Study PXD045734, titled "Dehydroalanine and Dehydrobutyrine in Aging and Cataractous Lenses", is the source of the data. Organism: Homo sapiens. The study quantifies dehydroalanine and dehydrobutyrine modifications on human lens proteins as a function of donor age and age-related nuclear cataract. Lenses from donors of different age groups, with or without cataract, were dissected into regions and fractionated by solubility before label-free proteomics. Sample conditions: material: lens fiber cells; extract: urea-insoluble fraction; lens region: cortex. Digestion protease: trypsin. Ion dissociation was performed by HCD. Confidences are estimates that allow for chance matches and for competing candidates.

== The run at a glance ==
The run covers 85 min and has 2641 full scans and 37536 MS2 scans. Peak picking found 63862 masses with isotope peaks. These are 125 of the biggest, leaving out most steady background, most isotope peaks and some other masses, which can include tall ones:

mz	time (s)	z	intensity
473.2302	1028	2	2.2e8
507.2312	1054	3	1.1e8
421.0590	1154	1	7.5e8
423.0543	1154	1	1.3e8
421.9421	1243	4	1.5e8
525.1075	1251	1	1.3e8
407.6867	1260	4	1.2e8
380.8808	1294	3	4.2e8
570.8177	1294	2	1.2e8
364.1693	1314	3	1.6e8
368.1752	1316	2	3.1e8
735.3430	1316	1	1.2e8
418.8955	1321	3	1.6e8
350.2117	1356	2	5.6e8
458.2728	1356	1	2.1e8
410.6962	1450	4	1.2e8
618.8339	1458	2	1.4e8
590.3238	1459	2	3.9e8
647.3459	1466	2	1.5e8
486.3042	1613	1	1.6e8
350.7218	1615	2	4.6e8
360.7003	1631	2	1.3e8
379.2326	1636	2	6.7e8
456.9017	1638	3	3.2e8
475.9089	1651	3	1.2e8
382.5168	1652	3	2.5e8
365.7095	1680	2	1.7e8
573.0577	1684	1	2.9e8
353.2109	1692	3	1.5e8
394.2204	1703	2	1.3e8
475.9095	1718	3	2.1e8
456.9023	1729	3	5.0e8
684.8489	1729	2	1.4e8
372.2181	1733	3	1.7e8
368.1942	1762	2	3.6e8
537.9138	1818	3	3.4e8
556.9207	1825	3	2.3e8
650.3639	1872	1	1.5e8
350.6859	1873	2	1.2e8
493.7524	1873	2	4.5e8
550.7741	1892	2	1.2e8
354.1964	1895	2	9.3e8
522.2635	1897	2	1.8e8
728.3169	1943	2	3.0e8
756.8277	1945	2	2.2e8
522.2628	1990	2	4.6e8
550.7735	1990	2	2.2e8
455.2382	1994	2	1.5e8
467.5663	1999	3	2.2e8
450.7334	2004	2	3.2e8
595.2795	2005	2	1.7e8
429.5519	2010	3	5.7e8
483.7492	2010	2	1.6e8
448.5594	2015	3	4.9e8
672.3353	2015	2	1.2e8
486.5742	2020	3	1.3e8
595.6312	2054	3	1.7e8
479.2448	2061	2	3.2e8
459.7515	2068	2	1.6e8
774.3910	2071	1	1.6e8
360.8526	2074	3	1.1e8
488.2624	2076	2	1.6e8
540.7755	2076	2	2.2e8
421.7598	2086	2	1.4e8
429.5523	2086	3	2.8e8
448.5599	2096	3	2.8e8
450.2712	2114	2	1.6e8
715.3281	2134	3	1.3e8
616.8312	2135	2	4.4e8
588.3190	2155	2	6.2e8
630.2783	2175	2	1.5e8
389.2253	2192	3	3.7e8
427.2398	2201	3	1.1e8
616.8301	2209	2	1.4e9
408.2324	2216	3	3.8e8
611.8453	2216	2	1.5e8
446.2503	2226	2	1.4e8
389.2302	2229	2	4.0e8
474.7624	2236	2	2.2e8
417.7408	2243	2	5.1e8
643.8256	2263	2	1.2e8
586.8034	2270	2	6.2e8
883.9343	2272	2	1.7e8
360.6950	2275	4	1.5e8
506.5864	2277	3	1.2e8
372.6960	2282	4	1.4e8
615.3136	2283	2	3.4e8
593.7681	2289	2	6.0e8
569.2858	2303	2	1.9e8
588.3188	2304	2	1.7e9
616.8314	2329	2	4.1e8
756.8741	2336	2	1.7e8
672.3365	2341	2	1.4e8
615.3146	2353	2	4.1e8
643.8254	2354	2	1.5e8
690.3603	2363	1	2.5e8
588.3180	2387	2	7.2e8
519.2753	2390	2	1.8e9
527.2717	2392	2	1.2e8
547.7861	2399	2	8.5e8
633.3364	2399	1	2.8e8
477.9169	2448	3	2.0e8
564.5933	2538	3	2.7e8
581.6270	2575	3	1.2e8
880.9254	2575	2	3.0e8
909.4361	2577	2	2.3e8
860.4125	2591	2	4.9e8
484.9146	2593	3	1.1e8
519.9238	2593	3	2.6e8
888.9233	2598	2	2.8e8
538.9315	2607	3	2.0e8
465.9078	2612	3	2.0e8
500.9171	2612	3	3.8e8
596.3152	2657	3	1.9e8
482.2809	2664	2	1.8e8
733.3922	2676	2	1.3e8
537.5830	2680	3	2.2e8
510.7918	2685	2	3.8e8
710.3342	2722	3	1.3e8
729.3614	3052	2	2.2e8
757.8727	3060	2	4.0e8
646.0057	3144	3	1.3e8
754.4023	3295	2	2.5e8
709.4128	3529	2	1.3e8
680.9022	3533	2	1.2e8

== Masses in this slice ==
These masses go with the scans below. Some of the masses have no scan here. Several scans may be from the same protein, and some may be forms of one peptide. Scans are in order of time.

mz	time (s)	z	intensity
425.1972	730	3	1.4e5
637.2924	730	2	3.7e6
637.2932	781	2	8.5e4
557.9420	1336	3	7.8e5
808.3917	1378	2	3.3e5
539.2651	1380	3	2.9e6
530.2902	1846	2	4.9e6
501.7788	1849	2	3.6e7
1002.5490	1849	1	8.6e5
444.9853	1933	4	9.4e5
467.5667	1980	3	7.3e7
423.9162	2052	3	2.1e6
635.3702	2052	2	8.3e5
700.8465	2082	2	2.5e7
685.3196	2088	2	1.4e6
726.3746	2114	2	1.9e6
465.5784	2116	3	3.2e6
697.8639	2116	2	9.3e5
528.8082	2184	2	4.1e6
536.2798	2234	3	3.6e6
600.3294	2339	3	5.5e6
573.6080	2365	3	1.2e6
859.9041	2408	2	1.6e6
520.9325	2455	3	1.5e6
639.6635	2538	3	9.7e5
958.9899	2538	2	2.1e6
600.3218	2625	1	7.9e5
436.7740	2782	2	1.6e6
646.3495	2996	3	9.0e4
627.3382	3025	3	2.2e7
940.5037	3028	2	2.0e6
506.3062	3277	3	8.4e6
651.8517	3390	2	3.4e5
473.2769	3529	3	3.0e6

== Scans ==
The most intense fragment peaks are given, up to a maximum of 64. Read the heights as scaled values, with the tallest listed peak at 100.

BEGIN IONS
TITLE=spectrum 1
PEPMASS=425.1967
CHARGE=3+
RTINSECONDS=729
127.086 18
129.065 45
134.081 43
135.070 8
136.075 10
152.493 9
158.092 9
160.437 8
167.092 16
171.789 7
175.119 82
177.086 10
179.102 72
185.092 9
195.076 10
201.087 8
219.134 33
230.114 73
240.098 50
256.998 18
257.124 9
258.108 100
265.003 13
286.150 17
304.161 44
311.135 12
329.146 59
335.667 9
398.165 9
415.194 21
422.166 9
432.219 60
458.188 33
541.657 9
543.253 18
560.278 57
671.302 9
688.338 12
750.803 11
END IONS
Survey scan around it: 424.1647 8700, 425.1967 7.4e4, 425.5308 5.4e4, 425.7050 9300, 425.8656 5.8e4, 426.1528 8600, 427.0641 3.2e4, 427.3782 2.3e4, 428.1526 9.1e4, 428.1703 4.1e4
Best candidate: [Carbamidomethyl]-AEAEQQQQER [0.85]; alternatively AE[Carbamidomethyl]AEQQQQER [0.05]
Labelled peaks (first sequence): 258.108 = b2, 175.119 = y1, 230.114 = a2, 432.219 = y3, 329.146 = b3, 560.278 = y4, 240.098 = b2-H2O, 129.065 = b1, 304.161 = y2, 458.188 = b4, 415.194 = y3-NH3, 543.253 = y4-NH3, 286.150 = y2-H2O, 311.135 = b3-H2O, 688.338 = y5, 335.667 = y5-H2O++, 257.124 = internal-QQ, 158.092 = y1-NH3, 201.087 = internal-EA

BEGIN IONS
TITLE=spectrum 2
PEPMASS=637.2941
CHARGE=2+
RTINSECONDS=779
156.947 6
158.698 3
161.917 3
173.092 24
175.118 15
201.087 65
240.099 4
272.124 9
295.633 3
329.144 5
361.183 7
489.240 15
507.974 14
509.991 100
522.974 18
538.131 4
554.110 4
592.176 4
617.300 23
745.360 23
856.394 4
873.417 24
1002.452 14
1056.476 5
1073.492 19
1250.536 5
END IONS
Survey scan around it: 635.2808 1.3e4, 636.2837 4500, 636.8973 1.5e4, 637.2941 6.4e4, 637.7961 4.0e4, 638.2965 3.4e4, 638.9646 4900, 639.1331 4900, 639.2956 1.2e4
Best candidate: AEAEQQQQE[Carbamidomethyl]R [0.90]
Labelled peaks: 201.087 = b2, 173.092 = a2, 873.417 = y6, 745.360 = y5, 617.300 = y4, 1073.492 = y8, 175.118 = y1, 489.240 = y3, 1002.452 = y7, 272.124 = b3, 361.183 = y2, 329.144 = internal-AEQ, 1056.476 = y8-NH3, 856.394 = y6-NH3

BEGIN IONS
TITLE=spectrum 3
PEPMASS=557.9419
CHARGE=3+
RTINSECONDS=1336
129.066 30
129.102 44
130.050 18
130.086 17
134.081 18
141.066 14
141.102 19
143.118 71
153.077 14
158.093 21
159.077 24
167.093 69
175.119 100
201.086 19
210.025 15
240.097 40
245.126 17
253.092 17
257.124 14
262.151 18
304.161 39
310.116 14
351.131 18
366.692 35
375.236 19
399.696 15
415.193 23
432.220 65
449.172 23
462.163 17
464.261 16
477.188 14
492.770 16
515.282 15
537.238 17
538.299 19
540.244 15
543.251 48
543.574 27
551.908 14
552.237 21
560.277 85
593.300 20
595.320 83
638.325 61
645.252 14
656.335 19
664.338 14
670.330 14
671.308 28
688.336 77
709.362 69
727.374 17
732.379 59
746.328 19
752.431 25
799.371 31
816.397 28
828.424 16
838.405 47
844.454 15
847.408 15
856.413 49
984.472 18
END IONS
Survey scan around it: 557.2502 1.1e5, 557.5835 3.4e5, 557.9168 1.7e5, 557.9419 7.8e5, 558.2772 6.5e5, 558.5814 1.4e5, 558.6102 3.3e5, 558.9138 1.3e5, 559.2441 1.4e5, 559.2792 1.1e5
Best candidate: EIRAE[Carbamidomethyl]AEQQQQER [0.30]; alternatively [Carbamidomethyl]-EIRAEAEQQQQER [0.25]; alternatively E[Carbamidomethyl]IRAEAEQQQQER [0.15]
Labelled peaks (first sequence): 175.119 = y1, 560.277 = y4, 688.336 = y5, 709.362 = b6-H2O, 432.220 = y3, 638.325 = b5-H2O, 856.413 = b7, 543.251 = y4-NH3, 838.405 = b7-H2O, 304.161 = y2, 799.371 = y6-NH3, 671.308 = y5-NH3, 816.397 = y6, 415.193 = y3-NH3, 158.093 = y1-NH3, 656.335 = b5, 201.086 = internal-AE, 984.472 = b8, 727.374 = b6, 828.424 = a7, 399.696 = y6-H2O++, 670.330 = y5-H2O, 257.124 = internal-QQ

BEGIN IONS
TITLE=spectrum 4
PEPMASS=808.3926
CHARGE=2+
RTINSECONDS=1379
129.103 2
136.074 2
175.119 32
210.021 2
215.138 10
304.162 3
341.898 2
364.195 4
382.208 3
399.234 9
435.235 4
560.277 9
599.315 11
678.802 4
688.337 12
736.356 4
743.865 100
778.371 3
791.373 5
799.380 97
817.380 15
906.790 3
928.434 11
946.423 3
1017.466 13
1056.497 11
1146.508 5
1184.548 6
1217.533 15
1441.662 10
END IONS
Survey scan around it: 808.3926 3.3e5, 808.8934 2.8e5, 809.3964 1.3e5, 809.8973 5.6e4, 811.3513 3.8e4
Against scan 1, the neutral mass is about 342.20 Da heavier. Shared peaks include scan 1's y1, y2, y4 and y5.
Best candidate: EIRAEAEQ[Deamidated]QQQER [0.98]
Labelled peaks: 743.865 = y12++, 175.119 = y1, 1217.533 = y10, 817.380 = y6, 1017.466 = y8, 688.337 = y5, 599.315 = b5, 1056.497 = b9, 928.434 = b8, 215.138 = a2, 1441.662 = b12, 399.234 = b3, 560.277 = y4, 1184.548 = b10, 1146.508 = y9, 678.802 = y11-NH3++, 946.423 = y7, 304.162 = y2, 382.208 = b3-NH3

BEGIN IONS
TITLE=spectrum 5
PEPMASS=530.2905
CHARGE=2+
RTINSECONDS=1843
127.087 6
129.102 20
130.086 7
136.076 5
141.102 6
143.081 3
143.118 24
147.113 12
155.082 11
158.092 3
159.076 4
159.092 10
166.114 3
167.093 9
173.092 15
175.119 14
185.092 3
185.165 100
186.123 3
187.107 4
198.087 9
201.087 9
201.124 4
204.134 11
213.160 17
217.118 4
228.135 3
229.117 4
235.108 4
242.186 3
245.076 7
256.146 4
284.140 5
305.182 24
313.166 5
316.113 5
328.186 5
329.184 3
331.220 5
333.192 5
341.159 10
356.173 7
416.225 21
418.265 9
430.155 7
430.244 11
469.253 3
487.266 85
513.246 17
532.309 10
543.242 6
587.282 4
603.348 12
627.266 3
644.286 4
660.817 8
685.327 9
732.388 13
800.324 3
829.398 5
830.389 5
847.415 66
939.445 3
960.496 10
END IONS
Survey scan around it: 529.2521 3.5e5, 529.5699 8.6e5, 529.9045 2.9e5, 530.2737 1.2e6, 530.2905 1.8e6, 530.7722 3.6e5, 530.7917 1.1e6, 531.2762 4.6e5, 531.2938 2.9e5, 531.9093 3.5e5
Best candidate: not identified

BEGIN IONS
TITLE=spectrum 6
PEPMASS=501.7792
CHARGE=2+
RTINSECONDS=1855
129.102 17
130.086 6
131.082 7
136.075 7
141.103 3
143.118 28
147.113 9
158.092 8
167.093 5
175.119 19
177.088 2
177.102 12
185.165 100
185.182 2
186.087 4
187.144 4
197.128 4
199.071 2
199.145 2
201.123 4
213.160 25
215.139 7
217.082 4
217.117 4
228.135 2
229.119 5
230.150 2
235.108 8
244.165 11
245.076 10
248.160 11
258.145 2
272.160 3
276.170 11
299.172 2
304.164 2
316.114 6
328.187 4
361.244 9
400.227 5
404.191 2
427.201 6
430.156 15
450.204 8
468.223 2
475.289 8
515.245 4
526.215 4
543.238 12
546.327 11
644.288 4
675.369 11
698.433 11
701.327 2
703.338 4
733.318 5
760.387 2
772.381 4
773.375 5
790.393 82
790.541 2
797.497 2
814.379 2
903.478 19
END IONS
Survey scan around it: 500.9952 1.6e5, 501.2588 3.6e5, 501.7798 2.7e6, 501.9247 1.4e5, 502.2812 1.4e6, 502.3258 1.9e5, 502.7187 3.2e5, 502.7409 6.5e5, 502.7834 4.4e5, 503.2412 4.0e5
Best candidate: VIDEANLTK [0.99]
Labelled peaks: 185.165 = a2, 790.393 = y7, 213.160 = b2, 903.478 = y8, 129.102 = y1-H2O, 430.156 = internal-DEAN, 546.327 = y5, 675.369 = y6, 248.160 = y2, 245.076 = internal-DE, 361.244 = y3, 147.113 = y1, 158.092 = internal-AN-CO, 475.289 = y4, 215.139 = internal-LT, 316.114 = internal-DEA, 130.086 = y1-NH3, 229.119 = internal-ID, 773.375 = y7-NH3, 186.087 = internal-AN, 328.187 = b3, 772.381 = y7-H2O, 187.144 = internal-LT-CO, 197.128 = internal-LT-H2O, 201.123 = internal-ID-CO, 217.082 = internal-DE-CO, 228.135 = internal-NL, 299.172 = internal-ANL, 230.150 = y2-H2O

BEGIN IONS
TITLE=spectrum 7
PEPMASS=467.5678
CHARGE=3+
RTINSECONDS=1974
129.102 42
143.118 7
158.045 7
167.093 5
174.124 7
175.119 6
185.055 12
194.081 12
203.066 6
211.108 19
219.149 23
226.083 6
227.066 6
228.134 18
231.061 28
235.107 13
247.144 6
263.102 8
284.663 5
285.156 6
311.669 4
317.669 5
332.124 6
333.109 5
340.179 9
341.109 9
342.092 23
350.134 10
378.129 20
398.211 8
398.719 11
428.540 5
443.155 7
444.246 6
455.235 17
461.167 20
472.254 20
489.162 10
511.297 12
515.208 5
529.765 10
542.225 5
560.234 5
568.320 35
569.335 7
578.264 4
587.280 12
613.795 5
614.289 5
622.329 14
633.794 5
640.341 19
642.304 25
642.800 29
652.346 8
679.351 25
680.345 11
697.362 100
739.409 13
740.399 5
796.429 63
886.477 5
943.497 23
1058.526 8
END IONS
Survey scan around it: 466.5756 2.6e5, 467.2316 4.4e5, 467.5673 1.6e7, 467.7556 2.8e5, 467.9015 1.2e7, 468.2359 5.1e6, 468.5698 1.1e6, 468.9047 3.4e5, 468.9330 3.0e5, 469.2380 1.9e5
Best candidate: TM[Oxidation]ENLVELH[Carbamidomethyl]NK [0.70]
Labelled peaks: 697.362 = y5, 796.429 = y6, 129.102 = y1-H2O, 568.320 = y4, 679.351 = y5-H2O, 378.129 = b3, 455.235 = y3, 398.719 = y6++, 350.134 = a3, 340.179 = y5-H2O++, 284.663 = y4++

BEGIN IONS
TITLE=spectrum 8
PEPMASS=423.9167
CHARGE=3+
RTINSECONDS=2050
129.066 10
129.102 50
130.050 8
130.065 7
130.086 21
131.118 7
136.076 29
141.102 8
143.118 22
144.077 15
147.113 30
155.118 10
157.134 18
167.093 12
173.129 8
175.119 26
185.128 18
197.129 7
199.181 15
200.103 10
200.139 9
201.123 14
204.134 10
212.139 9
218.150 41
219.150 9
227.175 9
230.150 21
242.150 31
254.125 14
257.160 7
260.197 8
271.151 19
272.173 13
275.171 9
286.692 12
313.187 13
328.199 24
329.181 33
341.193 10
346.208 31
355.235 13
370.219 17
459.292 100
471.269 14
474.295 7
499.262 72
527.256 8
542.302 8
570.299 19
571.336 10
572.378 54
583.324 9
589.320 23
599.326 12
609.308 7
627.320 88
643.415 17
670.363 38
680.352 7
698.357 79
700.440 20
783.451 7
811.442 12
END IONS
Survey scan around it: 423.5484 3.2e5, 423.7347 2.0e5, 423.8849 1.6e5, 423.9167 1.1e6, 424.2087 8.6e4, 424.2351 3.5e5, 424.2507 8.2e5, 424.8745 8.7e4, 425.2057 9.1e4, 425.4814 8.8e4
Best candidate: NRVEAGALLQAK [0.99]
Labelled peaks: 459.292 = y4, 627.320 = b6, 698.357 = b7, 499.262 = b4, 572.378 = y5, 129.102 = y1-H2O, 218.150 = y2, 670.363 = a7, 329.181 = y3-NH3, 346.208 = y3, 242.150 = internal-LQ, 147.113 = y1, 328.199 = y3-H2O, 130.086 = y1-NH3, 230.150 = y4++, 700.440 = y7, 271.151 = b2, 570.299 = b5, 185.128 = internal-AL, 157.134 = internal-AL-CO, 643.415 = y6, 370.219 = b3, 199.181 = internal-LL-CO, 201.123 = y2-NH3, 254.125 = b2-NH3, 471.269 = a4, 313.187 = internal-LQA, 355.235 = internal-LLQ, 599.326 = a6, 286.692 = y5++, 811.442 = b8, 200.103 = internal-QA, 129.066 = internal-AG, 200.139 = y2-H2O, 227.175 = internal-LL, 542.302 = a5, 609.308 = b6-H2O, 680.352 = b7-H2O, 783.451 = a8

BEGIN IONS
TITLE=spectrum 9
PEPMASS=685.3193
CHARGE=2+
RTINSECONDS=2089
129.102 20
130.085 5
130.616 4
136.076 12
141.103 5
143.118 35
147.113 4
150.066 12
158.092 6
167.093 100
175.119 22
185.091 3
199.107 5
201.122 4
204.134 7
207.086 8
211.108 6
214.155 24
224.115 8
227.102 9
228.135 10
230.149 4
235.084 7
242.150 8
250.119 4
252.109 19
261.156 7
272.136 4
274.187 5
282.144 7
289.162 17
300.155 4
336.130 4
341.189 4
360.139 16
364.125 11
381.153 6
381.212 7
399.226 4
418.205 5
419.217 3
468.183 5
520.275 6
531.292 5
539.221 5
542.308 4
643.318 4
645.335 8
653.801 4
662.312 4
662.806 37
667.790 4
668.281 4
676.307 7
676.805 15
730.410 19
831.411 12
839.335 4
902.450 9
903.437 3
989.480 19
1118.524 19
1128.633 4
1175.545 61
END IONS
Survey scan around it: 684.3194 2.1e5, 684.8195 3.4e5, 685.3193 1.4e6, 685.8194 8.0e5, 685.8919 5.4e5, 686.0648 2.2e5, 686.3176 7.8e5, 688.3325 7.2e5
Best candidate: [Carbamidomethyl]-HGESAWNLENR [0.65]; alternatively H[Carbamidomethyl]GESAWNLENR [0.25]
Labelled peaks (first sequence): 167.093 = a1, 1175.545 = y10, 175.119 = y1, 252.109 = b2, 989.480 = y8, 1118.524 = y9, 289.162 = y2, 676.805 = parent-NH3++, 831.411 = y6, 228.135 = internal-NL, 902.450 = y7, 645.335 = y5, 224.115 = a2, 676.307 = parent-H2O++, 381.153 = b3, 158.092 = y1-NH3, 539.221 = b5, 468.183 = b4, 418.205 = y3, 531.292 = y4, 272.136 = y2-NH3

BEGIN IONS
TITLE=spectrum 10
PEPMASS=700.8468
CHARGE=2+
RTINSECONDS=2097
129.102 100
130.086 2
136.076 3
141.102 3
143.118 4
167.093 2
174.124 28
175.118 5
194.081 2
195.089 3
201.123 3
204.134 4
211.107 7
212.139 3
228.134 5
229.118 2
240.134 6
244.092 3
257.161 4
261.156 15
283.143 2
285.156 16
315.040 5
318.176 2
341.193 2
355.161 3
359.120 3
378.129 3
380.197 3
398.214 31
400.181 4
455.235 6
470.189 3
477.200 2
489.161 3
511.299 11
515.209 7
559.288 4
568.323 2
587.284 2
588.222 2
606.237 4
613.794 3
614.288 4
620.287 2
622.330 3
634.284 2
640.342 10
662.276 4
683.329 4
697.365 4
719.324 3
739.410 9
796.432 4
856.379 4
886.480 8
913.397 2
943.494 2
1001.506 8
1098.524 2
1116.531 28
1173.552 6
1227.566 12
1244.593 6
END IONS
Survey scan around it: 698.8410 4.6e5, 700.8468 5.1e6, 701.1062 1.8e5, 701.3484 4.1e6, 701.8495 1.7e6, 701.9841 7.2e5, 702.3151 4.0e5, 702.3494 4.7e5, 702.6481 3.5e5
Best candidate: [Carbamidomethyl]-TM[Oxidation]ENLVELHNK [0.70]
Labelled peaks: 129.102 = y1-H2O, 398.214 = y3, 261.156 = y2, 511.299 = y4, 640.342 = y5, 739.410 = y6, 662.276 = b5, 622.330 = y5-H2O, 634.284 = a5, 130.086 = y1-NH3

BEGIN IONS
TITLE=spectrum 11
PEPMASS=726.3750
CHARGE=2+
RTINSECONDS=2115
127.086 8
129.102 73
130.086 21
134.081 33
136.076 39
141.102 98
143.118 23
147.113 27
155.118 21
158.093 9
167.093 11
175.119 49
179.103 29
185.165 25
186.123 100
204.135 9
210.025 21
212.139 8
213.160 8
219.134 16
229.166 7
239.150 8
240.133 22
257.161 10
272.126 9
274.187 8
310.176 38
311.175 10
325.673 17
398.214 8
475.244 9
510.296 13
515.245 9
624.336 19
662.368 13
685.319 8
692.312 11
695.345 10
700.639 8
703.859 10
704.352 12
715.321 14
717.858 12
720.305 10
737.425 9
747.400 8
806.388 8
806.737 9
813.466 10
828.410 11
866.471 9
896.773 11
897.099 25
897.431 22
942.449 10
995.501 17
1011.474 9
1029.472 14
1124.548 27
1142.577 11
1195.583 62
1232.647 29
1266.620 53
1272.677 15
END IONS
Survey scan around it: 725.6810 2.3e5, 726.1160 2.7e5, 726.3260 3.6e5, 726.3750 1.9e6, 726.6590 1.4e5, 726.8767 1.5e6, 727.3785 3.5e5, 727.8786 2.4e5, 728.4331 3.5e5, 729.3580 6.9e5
Best candidate: [Carbamidomethyl]-KAAEEEINSLYK [0.60]; alternatively K[Carbamidomethyl]AAEEEINSLYK [0.30]
Labelled peaks (first sequence): 186.123 = b1, 129.102 = y1-H2O, 1195.583 = y10, 1266.620 = y11, 136.076 = immonium Y, 310.176 = y2, 147.113 = y1, 1124.548 = y9, 240.133 = b2-NH3, 130.086 = y1-NH3, 624.336 = y5, 995.501 = y8, 715.321 = b6, 510.296 = y4, 717.858 = parent-NH3++, 1142.577 = b10, 828.410 = b7, 942.449 = b8, 257.161 = b2, 311.175 = b3-NH3, 515.245 = b9++, 1011.474 = b9-H2O, 737.425 = y6, 272.126 = internal-AAE, 239.150 = b2-H2O, 229.166 = a2

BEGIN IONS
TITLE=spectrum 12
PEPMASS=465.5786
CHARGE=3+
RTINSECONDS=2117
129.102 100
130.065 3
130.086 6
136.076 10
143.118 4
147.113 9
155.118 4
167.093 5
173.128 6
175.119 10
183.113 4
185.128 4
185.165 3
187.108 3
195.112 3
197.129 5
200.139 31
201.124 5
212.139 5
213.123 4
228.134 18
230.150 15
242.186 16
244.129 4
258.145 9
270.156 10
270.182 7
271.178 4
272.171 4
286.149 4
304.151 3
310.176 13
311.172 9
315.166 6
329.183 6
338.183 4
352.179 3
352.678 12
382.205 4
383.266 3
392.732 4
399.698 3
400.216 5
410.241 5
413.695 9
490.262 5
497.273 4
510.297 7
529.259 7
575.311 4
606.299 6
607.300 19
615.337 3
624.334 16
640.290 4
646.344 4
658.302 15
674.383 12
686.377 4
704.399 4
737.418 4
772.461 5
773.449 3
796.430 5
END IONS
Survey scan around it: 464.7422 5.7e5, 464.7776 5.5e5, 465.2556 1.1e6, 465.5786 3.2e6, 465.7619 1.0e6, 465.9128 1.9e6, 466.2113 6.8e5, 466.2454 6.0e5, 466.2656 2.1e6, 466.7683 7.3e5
Best candidate: KAAEEEINSLYK [0.99]
Labelled peaks: 129.102 = y1-H2O, 200.139 = b2, 624.334 = y5, 658.302 = b6, 310.176 = y2, 136.076 = immonium Y, 147.113 = y1, 510.297 = y4, 529.259 = b5, 315.166 = internal-INS, 130.086 = y1-NH3, 400.216 = b4, 737.418 = y6, 382.205 = b4-H2O, 640.290 = b6-H2O, 183.113 = b2-NH3, 271.178 = b3

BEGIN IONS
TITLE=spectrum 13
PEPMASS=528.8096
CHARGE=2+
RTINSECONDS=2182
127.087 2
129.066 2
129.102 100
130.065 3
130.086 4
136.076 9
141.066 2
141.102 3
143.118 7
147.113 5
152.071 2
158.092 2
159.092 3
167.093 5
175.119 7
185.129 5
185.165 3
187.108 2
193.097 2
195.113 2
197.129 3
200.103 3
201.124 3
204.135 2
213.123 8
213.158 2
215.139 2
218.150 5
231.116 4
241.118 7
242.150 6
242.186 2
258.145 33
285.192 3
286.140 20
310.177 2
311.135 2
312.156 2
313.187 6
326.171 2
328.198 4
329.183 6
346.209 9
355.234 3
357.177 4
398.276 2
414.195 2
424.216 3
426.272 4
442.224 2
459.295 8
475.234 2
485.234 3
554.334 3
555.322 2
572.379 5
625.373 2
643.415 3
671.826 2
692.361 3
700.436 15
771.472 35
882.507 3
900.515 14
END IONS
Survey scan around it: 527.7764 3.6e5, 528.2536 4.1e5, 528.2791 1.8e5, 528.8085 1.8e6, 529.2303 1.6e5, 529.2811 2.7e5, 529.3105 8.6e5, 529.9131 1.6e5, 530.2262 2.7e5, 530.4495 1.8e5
Relative to scan 8, the neutral mass is about 213.12 Da lighter. Shared peaks include scan 8's y1, y2, y3, y4, y5, y6 and y7. Moved by the same mass: that scan's b4 to 286.140 (b2 here), b5 to 357.177 (b3 here), b6 to 414.195 (b4 here), b7 to 485.234 (b5 here).
Best candidate: [Carbamidomethyl]-VEAGALLQAK [0.85]
Labelled peaks: 129.102 = a1, 771.472 = y8, 258.145 = a2, 286.140 = b2, 700.436 = y7, 900.515 = y9, 346.209 = y3, 459.295 = y4, 313.187 = internal-LQA, 242.150 = internal-LQ, 329.183 = a3, 185.129 = internal-AL, 147.113 = y1, 218.150 = y2, 572.379 = y5, 130.086 = y1-NH3, 426.272 = internal-ALLQ, 328.198 = y3-H2O, 357.177 = b3, 355.234 = internal-LLQ, 882.507 = y9-H2O, 201.124 = y2-NH3, 485.234 = b5, 643.415 = y6, 200.103 = internal-QA, 414.195 = b4, 129.066 = internal-AG

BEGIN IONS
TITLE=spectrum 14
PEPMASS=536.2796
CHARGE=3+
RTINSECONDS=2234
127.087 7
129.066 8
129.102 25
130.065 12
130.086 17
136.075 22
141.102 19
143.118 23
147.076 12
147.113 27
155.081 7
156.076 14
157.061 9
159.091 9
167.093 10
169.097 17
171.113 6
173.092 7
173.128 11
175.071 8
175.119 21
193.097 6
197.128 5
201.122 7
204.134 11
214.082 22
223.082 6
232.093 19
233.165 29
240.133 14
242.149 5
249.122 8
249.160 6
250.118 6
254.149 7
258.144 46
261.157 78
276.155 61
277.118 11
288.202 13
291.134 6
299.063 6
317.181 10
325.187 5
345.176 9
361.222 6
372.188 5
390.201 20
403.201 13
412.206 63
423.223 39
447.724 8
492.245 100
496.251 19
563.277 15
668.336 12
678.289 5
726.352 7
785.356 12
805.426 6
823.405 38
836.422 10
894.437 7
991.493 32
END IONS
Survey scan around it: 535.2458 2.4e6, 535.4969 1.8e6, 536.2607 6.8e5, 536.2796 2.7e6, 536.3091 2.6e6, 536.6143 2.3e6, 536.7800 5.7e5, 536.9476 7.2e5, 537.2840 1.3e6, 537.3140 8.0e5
Best candidate: SSGLATVPAPGLERDH [0.99]
Labelled peaks: 412.206 = y7++, 258.144 = internal-SGL, 823.405 = y7, 991.493 = y9, 214.082 = b3-H2O, 496.251 = y9++, 232.093 = b3, 156.076 = y1, 240.133 = internal-SGL-H2O, 403.201 = y7-H2O++, 147.076 = a2, 668.336 = internal-PGLERD, 317.181 = a4, 157.061 = b2-H2O, 345.176 = b4, 447.724 = y8++, 175.071 = b2, 894.437 = y8, 726.352 = y6, 242.149 = internal-GLA

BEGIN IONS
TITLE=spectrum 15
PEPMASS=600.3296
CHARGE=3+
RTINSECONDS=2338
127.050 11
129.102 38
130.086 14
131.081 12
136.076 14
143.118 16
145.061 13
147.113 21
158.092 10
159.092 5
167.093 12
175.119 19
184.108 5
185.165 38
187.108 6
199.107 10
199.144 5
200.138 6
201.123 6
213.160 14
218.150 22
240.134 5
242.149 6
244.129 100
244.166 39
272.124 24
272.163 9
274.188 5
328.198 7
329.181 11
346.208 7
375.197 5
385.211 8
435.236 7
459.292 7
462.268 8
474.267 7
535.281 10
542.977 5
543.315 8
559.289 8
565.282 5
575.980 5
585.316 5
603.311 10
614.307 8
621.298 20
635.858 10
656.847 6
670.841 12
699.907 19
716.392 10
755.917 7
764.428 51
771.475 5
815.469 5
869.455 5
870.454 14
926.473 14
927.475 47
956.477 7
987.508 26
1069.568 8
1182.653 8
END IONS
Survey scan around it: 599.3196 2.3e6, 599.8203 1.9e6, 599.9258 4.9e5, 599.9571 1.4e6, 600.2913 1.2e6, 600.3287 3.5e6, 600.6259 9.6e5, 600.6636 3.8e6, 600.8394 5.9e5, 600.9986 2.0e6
Best candidate: DVEK[Carboxymethyl]NRVEAGALLQAK [0.35]
Labelled peaks: 129.102 = y1-H2O, 218.150 = y2, 147.113 = y1, 130.086 = y1-NH3, 670.841 = b12++, 329.181 = y3-NH3, 614.307 = b11++, 346.208 = y3, 459.292 = y4, 328.198 = y3-H2O, 187.108 = a2, 201.123 = y2-NH3, 200.138 = y2-H2O, 771.475 = y8

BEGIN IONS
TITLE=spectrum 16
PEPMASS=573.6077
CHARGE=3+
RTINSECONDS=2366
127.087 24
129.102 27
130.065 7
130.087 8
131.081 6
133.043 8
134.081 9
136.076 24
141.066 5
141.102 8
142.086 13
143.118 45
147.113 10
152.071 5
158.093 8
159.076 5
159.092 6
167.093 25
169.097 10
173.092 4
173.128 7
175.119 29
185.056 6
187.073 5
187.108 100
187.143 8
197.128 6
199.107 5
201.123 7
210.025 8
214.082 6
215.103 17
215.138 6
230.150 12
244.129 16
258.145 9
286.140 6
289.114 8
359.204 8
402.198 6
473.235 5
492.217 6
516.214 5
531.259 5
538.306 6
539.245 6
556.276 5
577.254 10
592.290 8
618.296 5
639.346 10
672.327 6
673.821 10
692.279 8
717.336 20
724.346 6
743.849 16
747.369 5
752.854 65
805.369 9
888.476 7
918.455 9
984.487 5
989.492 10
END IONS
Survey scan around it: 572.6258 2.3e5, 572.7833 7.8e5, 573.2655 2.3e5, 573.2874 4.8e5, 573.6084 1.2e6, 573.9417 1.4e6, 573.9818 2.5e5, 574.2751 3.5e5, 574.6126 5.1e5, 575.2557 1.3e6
Best candidate: DVASYH[Carbamidomethyl]ALLDREESG [0.90]
Labelled peaks: 187.108 = a2, 752.854 = y13++, 136.076 = immonium Y, 717.336 = y12++, 215.103 = b2, 743.849 = y13-H2O++, 673.821 = y11++, 989.492 = y9, 577.254 = y5, 805.369 = y7, 918.455 = y8, 258.145 = a3, 692.279 = y6, 592.290 = y10++, 131.081 = internal-AS-CO, 286.140 = b3, 159.076 = internal-AS, 141.066 = internal-AS-H2O

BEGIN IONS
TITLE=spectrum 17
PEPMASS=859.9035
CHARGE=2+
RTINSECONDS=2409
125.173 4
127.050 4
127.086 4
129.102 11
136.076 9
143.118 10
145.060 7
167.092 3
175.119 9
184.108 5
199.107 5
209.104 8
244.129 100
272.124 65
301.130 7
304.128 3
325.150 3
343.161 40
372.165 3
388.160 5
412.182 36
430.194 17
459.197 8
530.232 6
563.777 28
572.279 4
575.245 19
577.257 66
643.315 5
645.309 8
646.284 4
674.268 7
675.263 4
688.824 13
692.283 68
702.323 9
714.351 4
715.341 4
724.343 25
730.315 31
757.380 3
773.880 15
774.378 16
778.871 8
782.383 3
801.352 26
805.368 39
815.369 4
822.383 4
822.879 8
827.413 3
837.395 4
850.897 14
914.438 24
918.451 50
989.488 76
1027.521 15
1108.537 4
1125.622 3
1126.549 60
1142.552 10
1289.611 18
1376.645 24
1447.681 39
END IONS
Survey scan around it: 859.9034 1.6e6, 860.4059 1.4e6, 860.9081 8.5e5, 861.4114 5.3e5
Same neutral mass as scan 16, at another charge. A modification may sit on another residue here, which would move the fragments between the two sites. Recurring here: scan 16's y5, y6, y7, y8 and y9.
Best candidate: [Carbamidomethyl]-DVASYHALLDREESG [0.80]; alternatively D[Carbamidomethyl]VASYHALLDREESG [0.10]
Labelled peaks (first sequence): 244.129 = a2, 989.488 = y9, 692.283 = y6, 577.257 = y5, 272.124 = b2, 1126.549 = y10, 918.451 = y8, 343.161 = b3, 805.368 = y7, 1447.681 = y13, 412.182 = b4-H2O, 730.315 = b6, 563.777 = y10++, 801.352 = b7, 724.343 = y13++, 914.438 = b8, 1376.645 = y12, 575.245 = b5-H2O, 1289.611 = y11, 430.194 = b4, 774.378 = y14++ isotope, 773.880 = y14++, 1027.521 = b9, 850.897 = parent-H2O++, 688.824 = y12++, 1142.552 = b10, 702.323 = a6, 136.076 = immonium Y, 209.104 = internal-HA, 645.309 = y11++, 778.871 = b13++, 822.879 = b14++ isotope, 459.197 = internal-ASYH, 145.060 = a1, 301.130 = internal-YH, 674.268 = y6-H2O, 388.160 = internal-SYH, 822.383 = b14++, 1108.537 = y10-H2O, 675.263 = y6-NH3, 714.351 = b12++, 715.341 = y13-H2O++, 372.165 = internal-YHA, 325.150 = b3-H2O

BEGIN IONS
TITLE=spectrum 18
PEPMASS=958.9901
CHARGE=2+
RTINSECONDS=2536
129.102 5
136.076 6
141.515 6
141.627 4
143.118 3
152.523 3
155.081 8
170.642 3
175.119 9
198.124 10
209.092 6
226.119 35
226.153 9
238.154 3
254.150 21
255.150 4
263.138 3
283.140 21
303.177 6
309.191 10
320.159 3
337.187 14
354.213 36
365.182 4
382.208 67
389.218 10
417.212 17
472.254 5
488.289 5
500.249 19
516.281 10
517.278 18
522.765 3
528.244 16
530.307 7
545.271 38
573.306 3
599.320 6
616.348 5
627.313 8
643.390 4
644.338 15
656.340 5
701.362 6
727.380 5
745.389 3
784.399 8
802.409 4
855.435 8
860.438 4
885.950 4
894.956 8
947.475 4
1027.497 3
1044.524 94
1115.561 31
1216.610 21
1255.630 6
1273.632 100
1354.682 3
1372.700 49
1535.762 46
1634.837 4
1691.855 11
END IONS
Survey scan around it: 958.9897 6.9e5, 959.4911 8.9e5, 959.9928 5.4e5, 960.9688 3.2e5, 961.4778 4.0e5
Best candidate: [Carbamidomethyl]-APGVYVGTAPSGC[Carbamidomethyl]IGGLGAR [0.75]
Labelled peaks: 1273.632 = y14, 1044.524 = y11, 382.208 = b4, 1372.700 = y15, 1535.762 = y16, 545.271 = b5, 354.213 = a4, 226.119 = b2, 1115.561 = y12, 254.150 = internal-PGV, 283.140 = b3, 1216.610 = y13, 517.278 = a5, 417.212 = internal-PGVY, 644.338 = b6, 1691.855 = y18, 516.281 = internal-PGVYV, 198.124 = a2, 175.119 = y1, 784.399 = b8-H2O, 155.081 = internal-PG, 894.956 = y19++, 855.435 = b9-H2O, 530.307 = y6, 1255.630 = y14-H2O, 136.076 = immonium Y, 303.177 = y3, 701.362 = b7, 616.348 = a6, 802.409 = b8, 885.950 = y19-H2O++, 1634.837 = y17, 860.438 = y9, 947.475 = y10, 643.390 = y7, 522.765 = y11++, 1354.682 = y15-H2O, 1027.497 = y11-NH3, 573.306 = internal-PGVYVG, 263.138 = internal-VY, 320.159 = internal-GVY

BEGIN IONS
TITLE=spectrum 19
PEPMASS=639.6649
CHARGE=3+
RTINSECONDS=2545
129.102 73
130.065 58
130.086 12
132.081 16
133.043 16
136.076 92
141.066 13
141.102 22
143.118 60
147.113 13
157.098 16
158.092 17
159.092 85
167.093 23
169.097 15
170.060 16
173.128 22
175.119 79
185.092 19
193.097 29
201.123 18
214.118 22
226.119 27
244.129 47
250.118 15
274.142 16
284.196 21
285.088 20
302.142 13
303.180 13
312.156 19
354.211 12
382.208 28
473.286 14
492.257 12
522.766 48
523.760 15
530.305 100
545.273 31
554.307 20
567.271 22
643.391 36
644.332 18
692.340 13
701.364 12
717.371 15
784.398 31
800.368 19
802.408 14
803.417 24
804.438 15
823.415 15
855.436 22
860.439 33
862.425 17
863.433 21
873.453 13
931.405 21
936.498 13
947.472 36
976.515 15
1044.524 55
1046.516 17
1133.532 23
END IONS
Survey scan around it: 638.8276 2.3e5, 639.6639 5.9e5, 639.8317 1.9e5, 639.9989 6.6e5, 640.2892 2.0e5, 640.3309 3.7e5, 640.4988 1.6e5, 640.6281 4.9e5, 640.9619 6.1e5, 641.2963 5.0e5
Best candidate: no peptide assigned

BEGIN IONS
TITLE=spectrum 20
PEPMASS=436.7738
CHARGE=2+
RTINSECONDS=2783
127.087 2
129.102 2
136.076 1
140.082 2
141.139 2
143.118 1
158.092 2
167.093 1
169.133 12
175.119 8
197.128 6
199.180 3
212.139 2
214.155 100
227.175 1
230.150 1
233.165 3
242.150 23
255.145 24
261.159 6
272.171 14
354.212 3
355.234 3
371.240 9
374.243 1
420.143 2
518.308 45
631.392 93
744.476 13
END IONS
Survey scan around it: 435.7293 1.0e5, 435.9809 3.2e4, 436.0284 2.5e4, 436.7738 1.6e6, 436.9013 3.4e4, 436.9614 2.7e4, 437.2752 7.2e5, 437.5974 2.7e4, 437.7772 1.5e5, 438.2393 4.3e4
Best candidate: [Carbamidomethyl]-ALLFVPR [0.85]
Labelled peaks: 214.155 = a2, 631.392 = y5, 518.308 = y4, 255.145 = y2-NH3, 242.150 = b2, 272.171 = y2, 744.476 = y6, 169.133 = internal-VP-CO, 371.240 = y3, 175.119 = y1, 197.128 = internal-VP, 261.159 = internal-LF, 233.165 = internal-LF-CO, 354.212 = y3-NH3, 355.234 = b3, 199.180 = internal-LL-CO, 158.092 = y1-NH3, 227.175 = internal-LL, 374.243 = internal-LLF

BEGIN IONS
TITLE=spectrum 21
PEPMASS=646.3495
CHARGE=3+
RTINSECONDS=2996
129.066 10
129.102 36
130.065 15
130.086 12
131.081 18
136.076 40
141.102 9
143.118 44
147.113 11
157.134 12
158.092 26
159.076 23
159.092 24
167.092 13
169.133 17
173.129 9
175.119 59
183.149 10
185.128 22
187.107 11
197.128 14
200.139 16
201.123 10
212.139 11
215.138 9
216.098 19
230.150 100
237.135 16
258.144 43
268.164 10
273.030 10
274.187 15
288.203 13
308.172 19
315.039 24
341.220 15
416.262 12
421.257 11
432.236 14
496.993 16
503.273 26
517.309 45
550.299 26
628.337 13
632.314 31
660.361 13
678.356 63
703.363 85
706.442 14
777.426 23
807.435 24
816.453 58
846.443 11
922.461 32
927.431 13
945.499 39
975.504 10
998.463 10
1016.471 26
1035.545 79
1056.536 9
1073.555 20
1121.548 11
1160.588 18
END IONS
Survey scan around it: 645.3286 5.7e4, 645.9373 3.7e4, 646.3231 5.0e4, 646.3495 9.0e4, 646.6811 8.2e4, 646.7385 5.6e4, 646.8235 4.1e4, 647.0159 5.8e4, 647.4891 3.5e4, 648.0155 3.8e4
Best candidate: VHALEQVSQELE[Carbamidomethyl]TQLR [0.40]
Labelled peaks: 678.356 = b6, 175.119 = y1, 816.453 = y6, 517.309 = y4, 945.499 = y7, 550.299 = b5, 158.092 = y1-NH3, 777.426 = b7, 1073.555 = y8, 308.172 = b3, 1160.588 = y9, 237.135 = b2, 288.203 = y2, 416.262 = y3, 846.443 = b8-H2O, 1121.548 = b10, 421.257 = b4, 1056.536 = y8-NH3

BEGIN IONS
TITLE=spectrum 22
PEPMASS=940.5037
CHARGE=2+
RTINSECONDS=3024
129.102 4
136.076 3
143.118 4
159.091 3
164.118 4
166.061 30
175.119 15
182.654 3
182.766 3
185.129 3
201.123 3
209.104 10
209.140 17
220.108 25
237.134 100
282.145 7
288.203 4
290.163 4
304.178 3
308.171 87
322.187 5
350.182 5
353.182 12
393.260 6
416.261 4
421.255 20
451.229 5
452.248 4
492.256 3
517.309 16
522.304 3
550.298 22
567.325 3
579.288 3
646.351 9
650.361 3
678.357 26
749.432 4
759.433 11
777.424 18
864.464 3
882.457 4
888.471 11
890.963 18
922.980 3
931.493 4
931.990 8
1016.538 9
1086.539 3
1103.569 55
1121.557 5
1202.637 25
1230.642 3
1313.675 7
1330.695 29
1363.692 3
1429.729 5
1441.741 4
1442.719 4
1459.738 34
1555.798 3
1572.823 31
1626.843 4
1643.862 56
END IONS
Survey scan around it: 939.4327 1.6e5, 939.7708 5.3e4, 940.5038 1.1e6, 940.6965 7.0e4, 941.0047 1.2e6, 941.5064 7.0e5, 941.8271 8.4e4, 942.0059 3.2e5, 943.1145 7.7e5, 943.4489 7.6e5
Best candidate: VHALEQVSQELETQLR [0.99]
Labelled peaks: 237.134 = b2, 308.171 = b3, 1643.862 = y14, 1103.569 = y9, 1459.738 = y12, 1572.823 = y13, 1330.695 = y11, 678.357 = b6, 1202.637 = y10, 550.298 = b5, 421.255 = b4, 777.424 = b7, 890.963 = y15++, 209.140 = a2, 517.309 = y4, 175.119 = y1, 759.433 = y6, 888.471 = y7, 209.104 = internal-HA, 646.351 = y5, 1016.538 = y8, 931.990 = parent-NH3++, 1313.675 = y11-NH3, 393.260 = a4, 451.229 = internal-HALE, 322.187 = internal-HAL, 1121.557 = b10, 1626.843 = y14-NH3, 749.432 = a7, 288.203 = y2, 882.457 = y15-NH3++, 416.261 = y3, 931.493 = parent-H2O++, 290.163 = b3-H2O, 1442.719 = y12-NH3, 650.361 = a6, 522.304 = a5, 864.464 = b8, 185.129 = internal-AL, 1363.692 = b12, 1086.539 = y9-NH3, 1555.798 = y13-NH3

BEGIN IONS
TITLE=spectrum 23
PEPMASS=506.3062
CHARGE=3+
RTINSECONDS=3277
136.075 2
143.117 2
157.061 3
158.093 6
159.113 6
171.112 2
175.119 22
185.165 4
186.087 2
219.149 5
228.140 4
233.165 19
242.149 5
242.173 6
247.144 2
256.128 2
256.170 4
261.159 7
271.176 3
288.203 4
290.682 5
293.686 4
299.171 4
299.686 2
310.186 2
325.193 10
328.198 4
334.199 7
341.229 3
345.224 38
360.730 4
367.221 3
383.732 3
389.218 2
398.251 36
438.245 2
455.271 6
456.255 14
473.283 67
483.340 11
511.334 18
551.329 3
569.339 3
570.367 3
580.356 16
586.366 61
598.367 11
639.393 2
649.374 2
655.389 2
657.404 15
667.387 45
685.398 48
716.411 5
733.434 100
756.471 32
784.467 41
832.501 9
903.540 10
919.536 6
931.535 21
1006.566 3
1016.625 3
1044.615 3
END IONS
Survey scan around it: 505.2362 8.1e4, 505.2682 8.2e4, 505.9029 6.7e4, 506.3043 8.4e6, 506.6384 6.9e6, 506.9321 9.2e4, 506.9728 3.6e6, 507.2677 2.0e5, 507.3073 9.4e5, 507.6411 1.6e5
Best candidate: RALGISSVFLQGLR [0.99]
Labelled peaks: 733.434 = y6, 473.283 = y4, 586.366 = y5, 685.398 = b7, 667.387 = b7-H2O, 784.467 = b8, 345.224 = y3, 398.251 = b4, 756.471 = a8, 175.119 = y1, 931.535 = b9, 233.165 = internal-FL-CO, 511.334 = b5, 580.356 = b6-H2O, 657.404 = a7, 456.255 = y4-NH3, 483.340 = a5, 598.367 = b6, 903.540 = a9, 832.501 = y7, 334.199 = b7-H2O++, 261.159 = internal-FL, 455.271 = y4-H2O, 158.093 = y1-NH3, 919.536 = y8, 290.682 = b6-H2O++, 219.149 = internal-VF-CO, 716.411 = y6-NH3, 242.149 = internal-LQ, 299.171 = internal-LQG, 256.170 = b5++, 288.203 = y2, 293.686 = y5++, 328.198 = y3-NH3, 367.221 = y6++, 383.732 = b8-H2O++, 1044.615 = b10, 1016.625 = a10, 1006.566 = y9, 551.329 = y10-H2O++, 271.176 = y2-NH3, 341.229 = b3, 569.339 = y5-NH3, 143.117 = internal-LG-CO, 247.144 = internal-VF, 389.218 = internal-FLQ, 171.112 = internal-LG, 299.686 = b6++, 186.087 = internal-QG

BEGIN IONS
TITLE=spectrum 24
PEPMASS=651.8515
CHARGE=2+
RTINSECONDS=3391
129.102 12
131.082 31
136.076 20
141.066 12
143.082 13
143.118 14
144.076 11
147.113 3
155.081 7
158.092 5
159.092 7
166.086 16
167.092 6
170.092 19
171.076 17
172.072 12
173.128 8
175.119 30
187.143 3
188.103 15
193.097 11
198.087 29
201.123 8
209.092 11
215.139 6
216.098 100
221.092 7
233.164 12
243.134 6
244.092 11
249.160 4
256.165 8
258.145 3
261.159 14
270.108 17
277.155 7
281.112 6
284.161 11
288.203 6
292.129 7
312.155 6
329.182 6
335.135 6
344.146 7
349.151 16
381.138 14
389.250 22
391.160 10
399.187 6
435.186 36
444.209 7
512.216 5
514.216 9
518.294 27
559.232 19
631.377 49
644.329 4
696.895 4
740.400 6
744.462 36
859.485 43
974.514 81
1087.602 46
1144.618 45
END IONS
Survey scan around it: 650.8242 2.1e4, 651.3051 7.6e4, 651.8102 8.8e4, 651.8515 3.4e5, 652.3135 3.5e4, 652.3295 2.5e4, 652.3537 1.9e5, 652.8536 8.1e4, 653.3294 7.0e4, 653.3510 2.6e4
Best candidate: GTGLDDILETIR [0.99]
Labelled peaks: 216.098 = b3, 974.514 = y8, 631.377 = y5, 1087.602 = y9, 1144.618 = y10, 859.485 = y7, 744.462 = y6, 131.082 = a2, 175.119 = y1, 198.087 = b3-H2O, 518.294 = y4, 389.250 = y3, 559.232 = b6, 188.103 = a3, 141.066 = b2-H2O, 444.209 = b5, 344.146 = internal-LDD, 329.182 = b4, 243.134 = internal-LE, 288.203 = y2, 215.139 = internal-TI, 158.092 = y1-NH3, 187.143 = internal-TI-CO

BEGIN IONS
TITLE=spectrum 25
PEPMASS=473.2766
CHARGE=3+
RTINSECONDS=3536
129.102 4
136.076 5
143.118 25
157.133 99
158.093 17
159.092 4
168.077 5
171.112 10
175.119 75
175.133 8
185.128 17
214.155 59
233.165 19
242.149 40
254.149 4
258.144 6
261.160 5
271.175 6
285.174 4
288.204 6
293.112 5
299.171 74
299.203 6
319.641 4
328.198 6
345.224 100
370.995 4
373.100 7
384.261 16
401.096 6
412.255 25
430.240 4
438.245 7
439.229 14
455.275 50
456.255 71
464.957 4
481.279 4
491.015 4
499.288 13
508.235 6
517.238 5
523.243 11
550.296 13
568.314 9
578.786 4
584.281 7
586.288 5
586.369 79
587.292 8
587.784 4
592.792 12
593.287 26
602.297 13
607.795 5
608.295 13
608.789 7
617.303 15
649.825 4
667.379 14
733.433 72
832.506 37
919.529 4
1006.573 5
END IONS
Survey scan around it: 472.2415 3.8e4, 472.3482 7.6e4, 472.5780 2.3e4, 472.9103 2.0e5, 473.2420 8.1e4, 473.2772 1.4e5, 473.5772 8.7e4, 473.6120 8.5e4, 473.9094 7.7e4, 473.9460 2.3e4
Relative to scan 23, this peptide measures about 99.09 Da lighter. Shared peaks include that scan's y1, y2, y3, y5, y6, y7, y8 and y9. Shifted by that mass: that scan's b5 to 412.255 (b4 here), b6 to 499.288 (b5 here).
Best candidate: [Carbamidomethyl]-ALGISSVFLQGLR [0.70]
Labelled peaks: 345.224 = y3, 586.369 = y5, 175.119 = y1, 299.171 = b3, 733.433 = y6, 456.255 = y4-NH3, 214.155 = a2, 455.275 = y4-H2O, 242.149 = b2, 832.506 = y7, 412.255 = b4, 143.118 = internal-LG-CO, 233.165 = internal-FL-CO, 158.093 = y1-NH3, 384.261 = a4, 667.379 = b7-H2O, 499.288 = b5, 171.112 = internal-LG, 568.314 = b6-H2O, 328.198 = y3-NH3, 288.204 = y2, 258.144 = internal-GIS, 271.175 = a3, 1006.573 = y9, 261.160 = internal-FL, 919.529 = y8, 481.279 = b5-H2O, 285.174 = y5-NH3++

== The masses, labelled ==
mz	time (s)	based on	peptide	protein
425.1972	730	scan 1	[Carbamidomethyl]-AEAEQQQQER (site uncertain)	BFSP2
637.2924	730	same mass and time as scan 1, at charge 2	[Carbamidomethyl]-AEAEQQQQER (site uncertain)	BFSP2
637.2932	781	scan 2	AEAEQQQQE[Carbamidomethyl]R	BFSP2
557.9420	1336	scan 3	EIRAE[Carbamidomethyl]AEQQQQER (only a guess)	BFSP2, if the peptide is right
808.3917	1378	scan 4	EIRAEAEQ[Deamidated]QQQER	BFSP2
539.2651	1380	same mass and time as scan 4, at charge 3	EIRAEAEQ[Deamidated]QQQER	BFSP2
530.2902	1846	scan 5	unlabelled	-
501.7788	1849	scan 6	VIDEANLTK	BFSP2
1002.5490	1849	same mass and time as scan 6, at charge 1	VIDEANLTK	BFSP2
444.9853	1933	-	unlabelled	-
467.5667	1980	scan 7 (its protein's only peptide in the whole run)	TM[Oxidation]ENLVELH[Carbamidomethyl]NK (uncertain)	TULP3, if the peptide is right (rests on one peptide)
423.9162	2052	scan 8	NRVEAGALLQAK	BFSP2
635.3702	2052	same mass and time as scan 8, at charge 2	NRVEAGALLQAK	BFSP2
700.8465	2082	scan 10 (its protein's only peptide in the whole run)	[Carbamidomethyl]-TM[Oxidation]ENLVELHNK (uncertain)	TULP3, if the peptide is right (rests on one peptide)
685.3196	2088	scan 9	[Carbamidomethyl]-HGESAWNLENR (site uncertain)	PGAM1
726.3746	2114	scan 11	[Carbamidomethyl]-KAAEEEINSLYK (site uncertain)	BFSP2
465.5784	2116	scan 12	KAAEEEINSLYK	BFSP2
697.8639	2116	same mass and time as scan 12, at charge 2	KAAEEEINSLYK	BFSP2
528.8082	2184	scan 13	[Carbamidomethyl]-VEAGALLQAK	BFSP2
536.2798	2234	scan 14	SSGLATVPAPGLERDH	BFSP2
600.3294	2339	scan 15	DVEK[Carboxymethyl]NRVEAGALLQAK (only a guess)	BFSP2, if the peptide is right
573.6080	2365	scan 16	DVASYH[Carbamidomethyl]ALLDREESG	BFSP2
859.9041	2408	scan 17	[Carbamidomethyl]-DVASYHALLDREESG (site uncertain)	BFSP2
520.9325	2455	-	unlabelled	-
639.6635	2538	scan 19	unlabelled	-
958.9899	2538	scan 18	[Carbamidomethyl]-APGVYVGTAPSGC[Carbamidomethyl]IGGLGAR (uncertain)	BFSP2, if the peptide is right
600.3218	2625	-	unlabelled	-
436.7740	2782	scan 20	[Carbamidomethyl]-ALLFVPR	HSP90AA1 (or a close relative)
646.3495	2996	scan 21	VHALEQVSQELE[Carbamidomethyl]TQLR (only a guess)	BFSP2, if the peptide is right
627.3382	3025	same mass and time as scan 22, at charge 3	VHALEQVSQELETQLR	BFSP2
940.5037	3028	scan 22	VHALEQVSQELETQLR	BFSP2
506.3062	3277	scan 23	RALGISSVFLQGLR	BFSP2
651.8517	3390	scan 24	GTGLDDILETIR	BFSP2
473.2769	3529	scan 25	[Carbamidomethyl]-ALGISSVFLQGLR (uncertain)	BFSP2, if the peptide is right

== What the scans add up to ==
- Scans 1, 2, 4, 6, 8, 11, 12, 13, 14, 16, 17, 22, 23 and 24: 11 peptides of Phakinin (BFSP2, Q13515). These scans cover residues 76-105, 122-137, 200-220, 265-276, 286-297, 376-388 and 401-415 of its 415 residues. Scans 3, 15, 18, 21 and 25 may belong here too.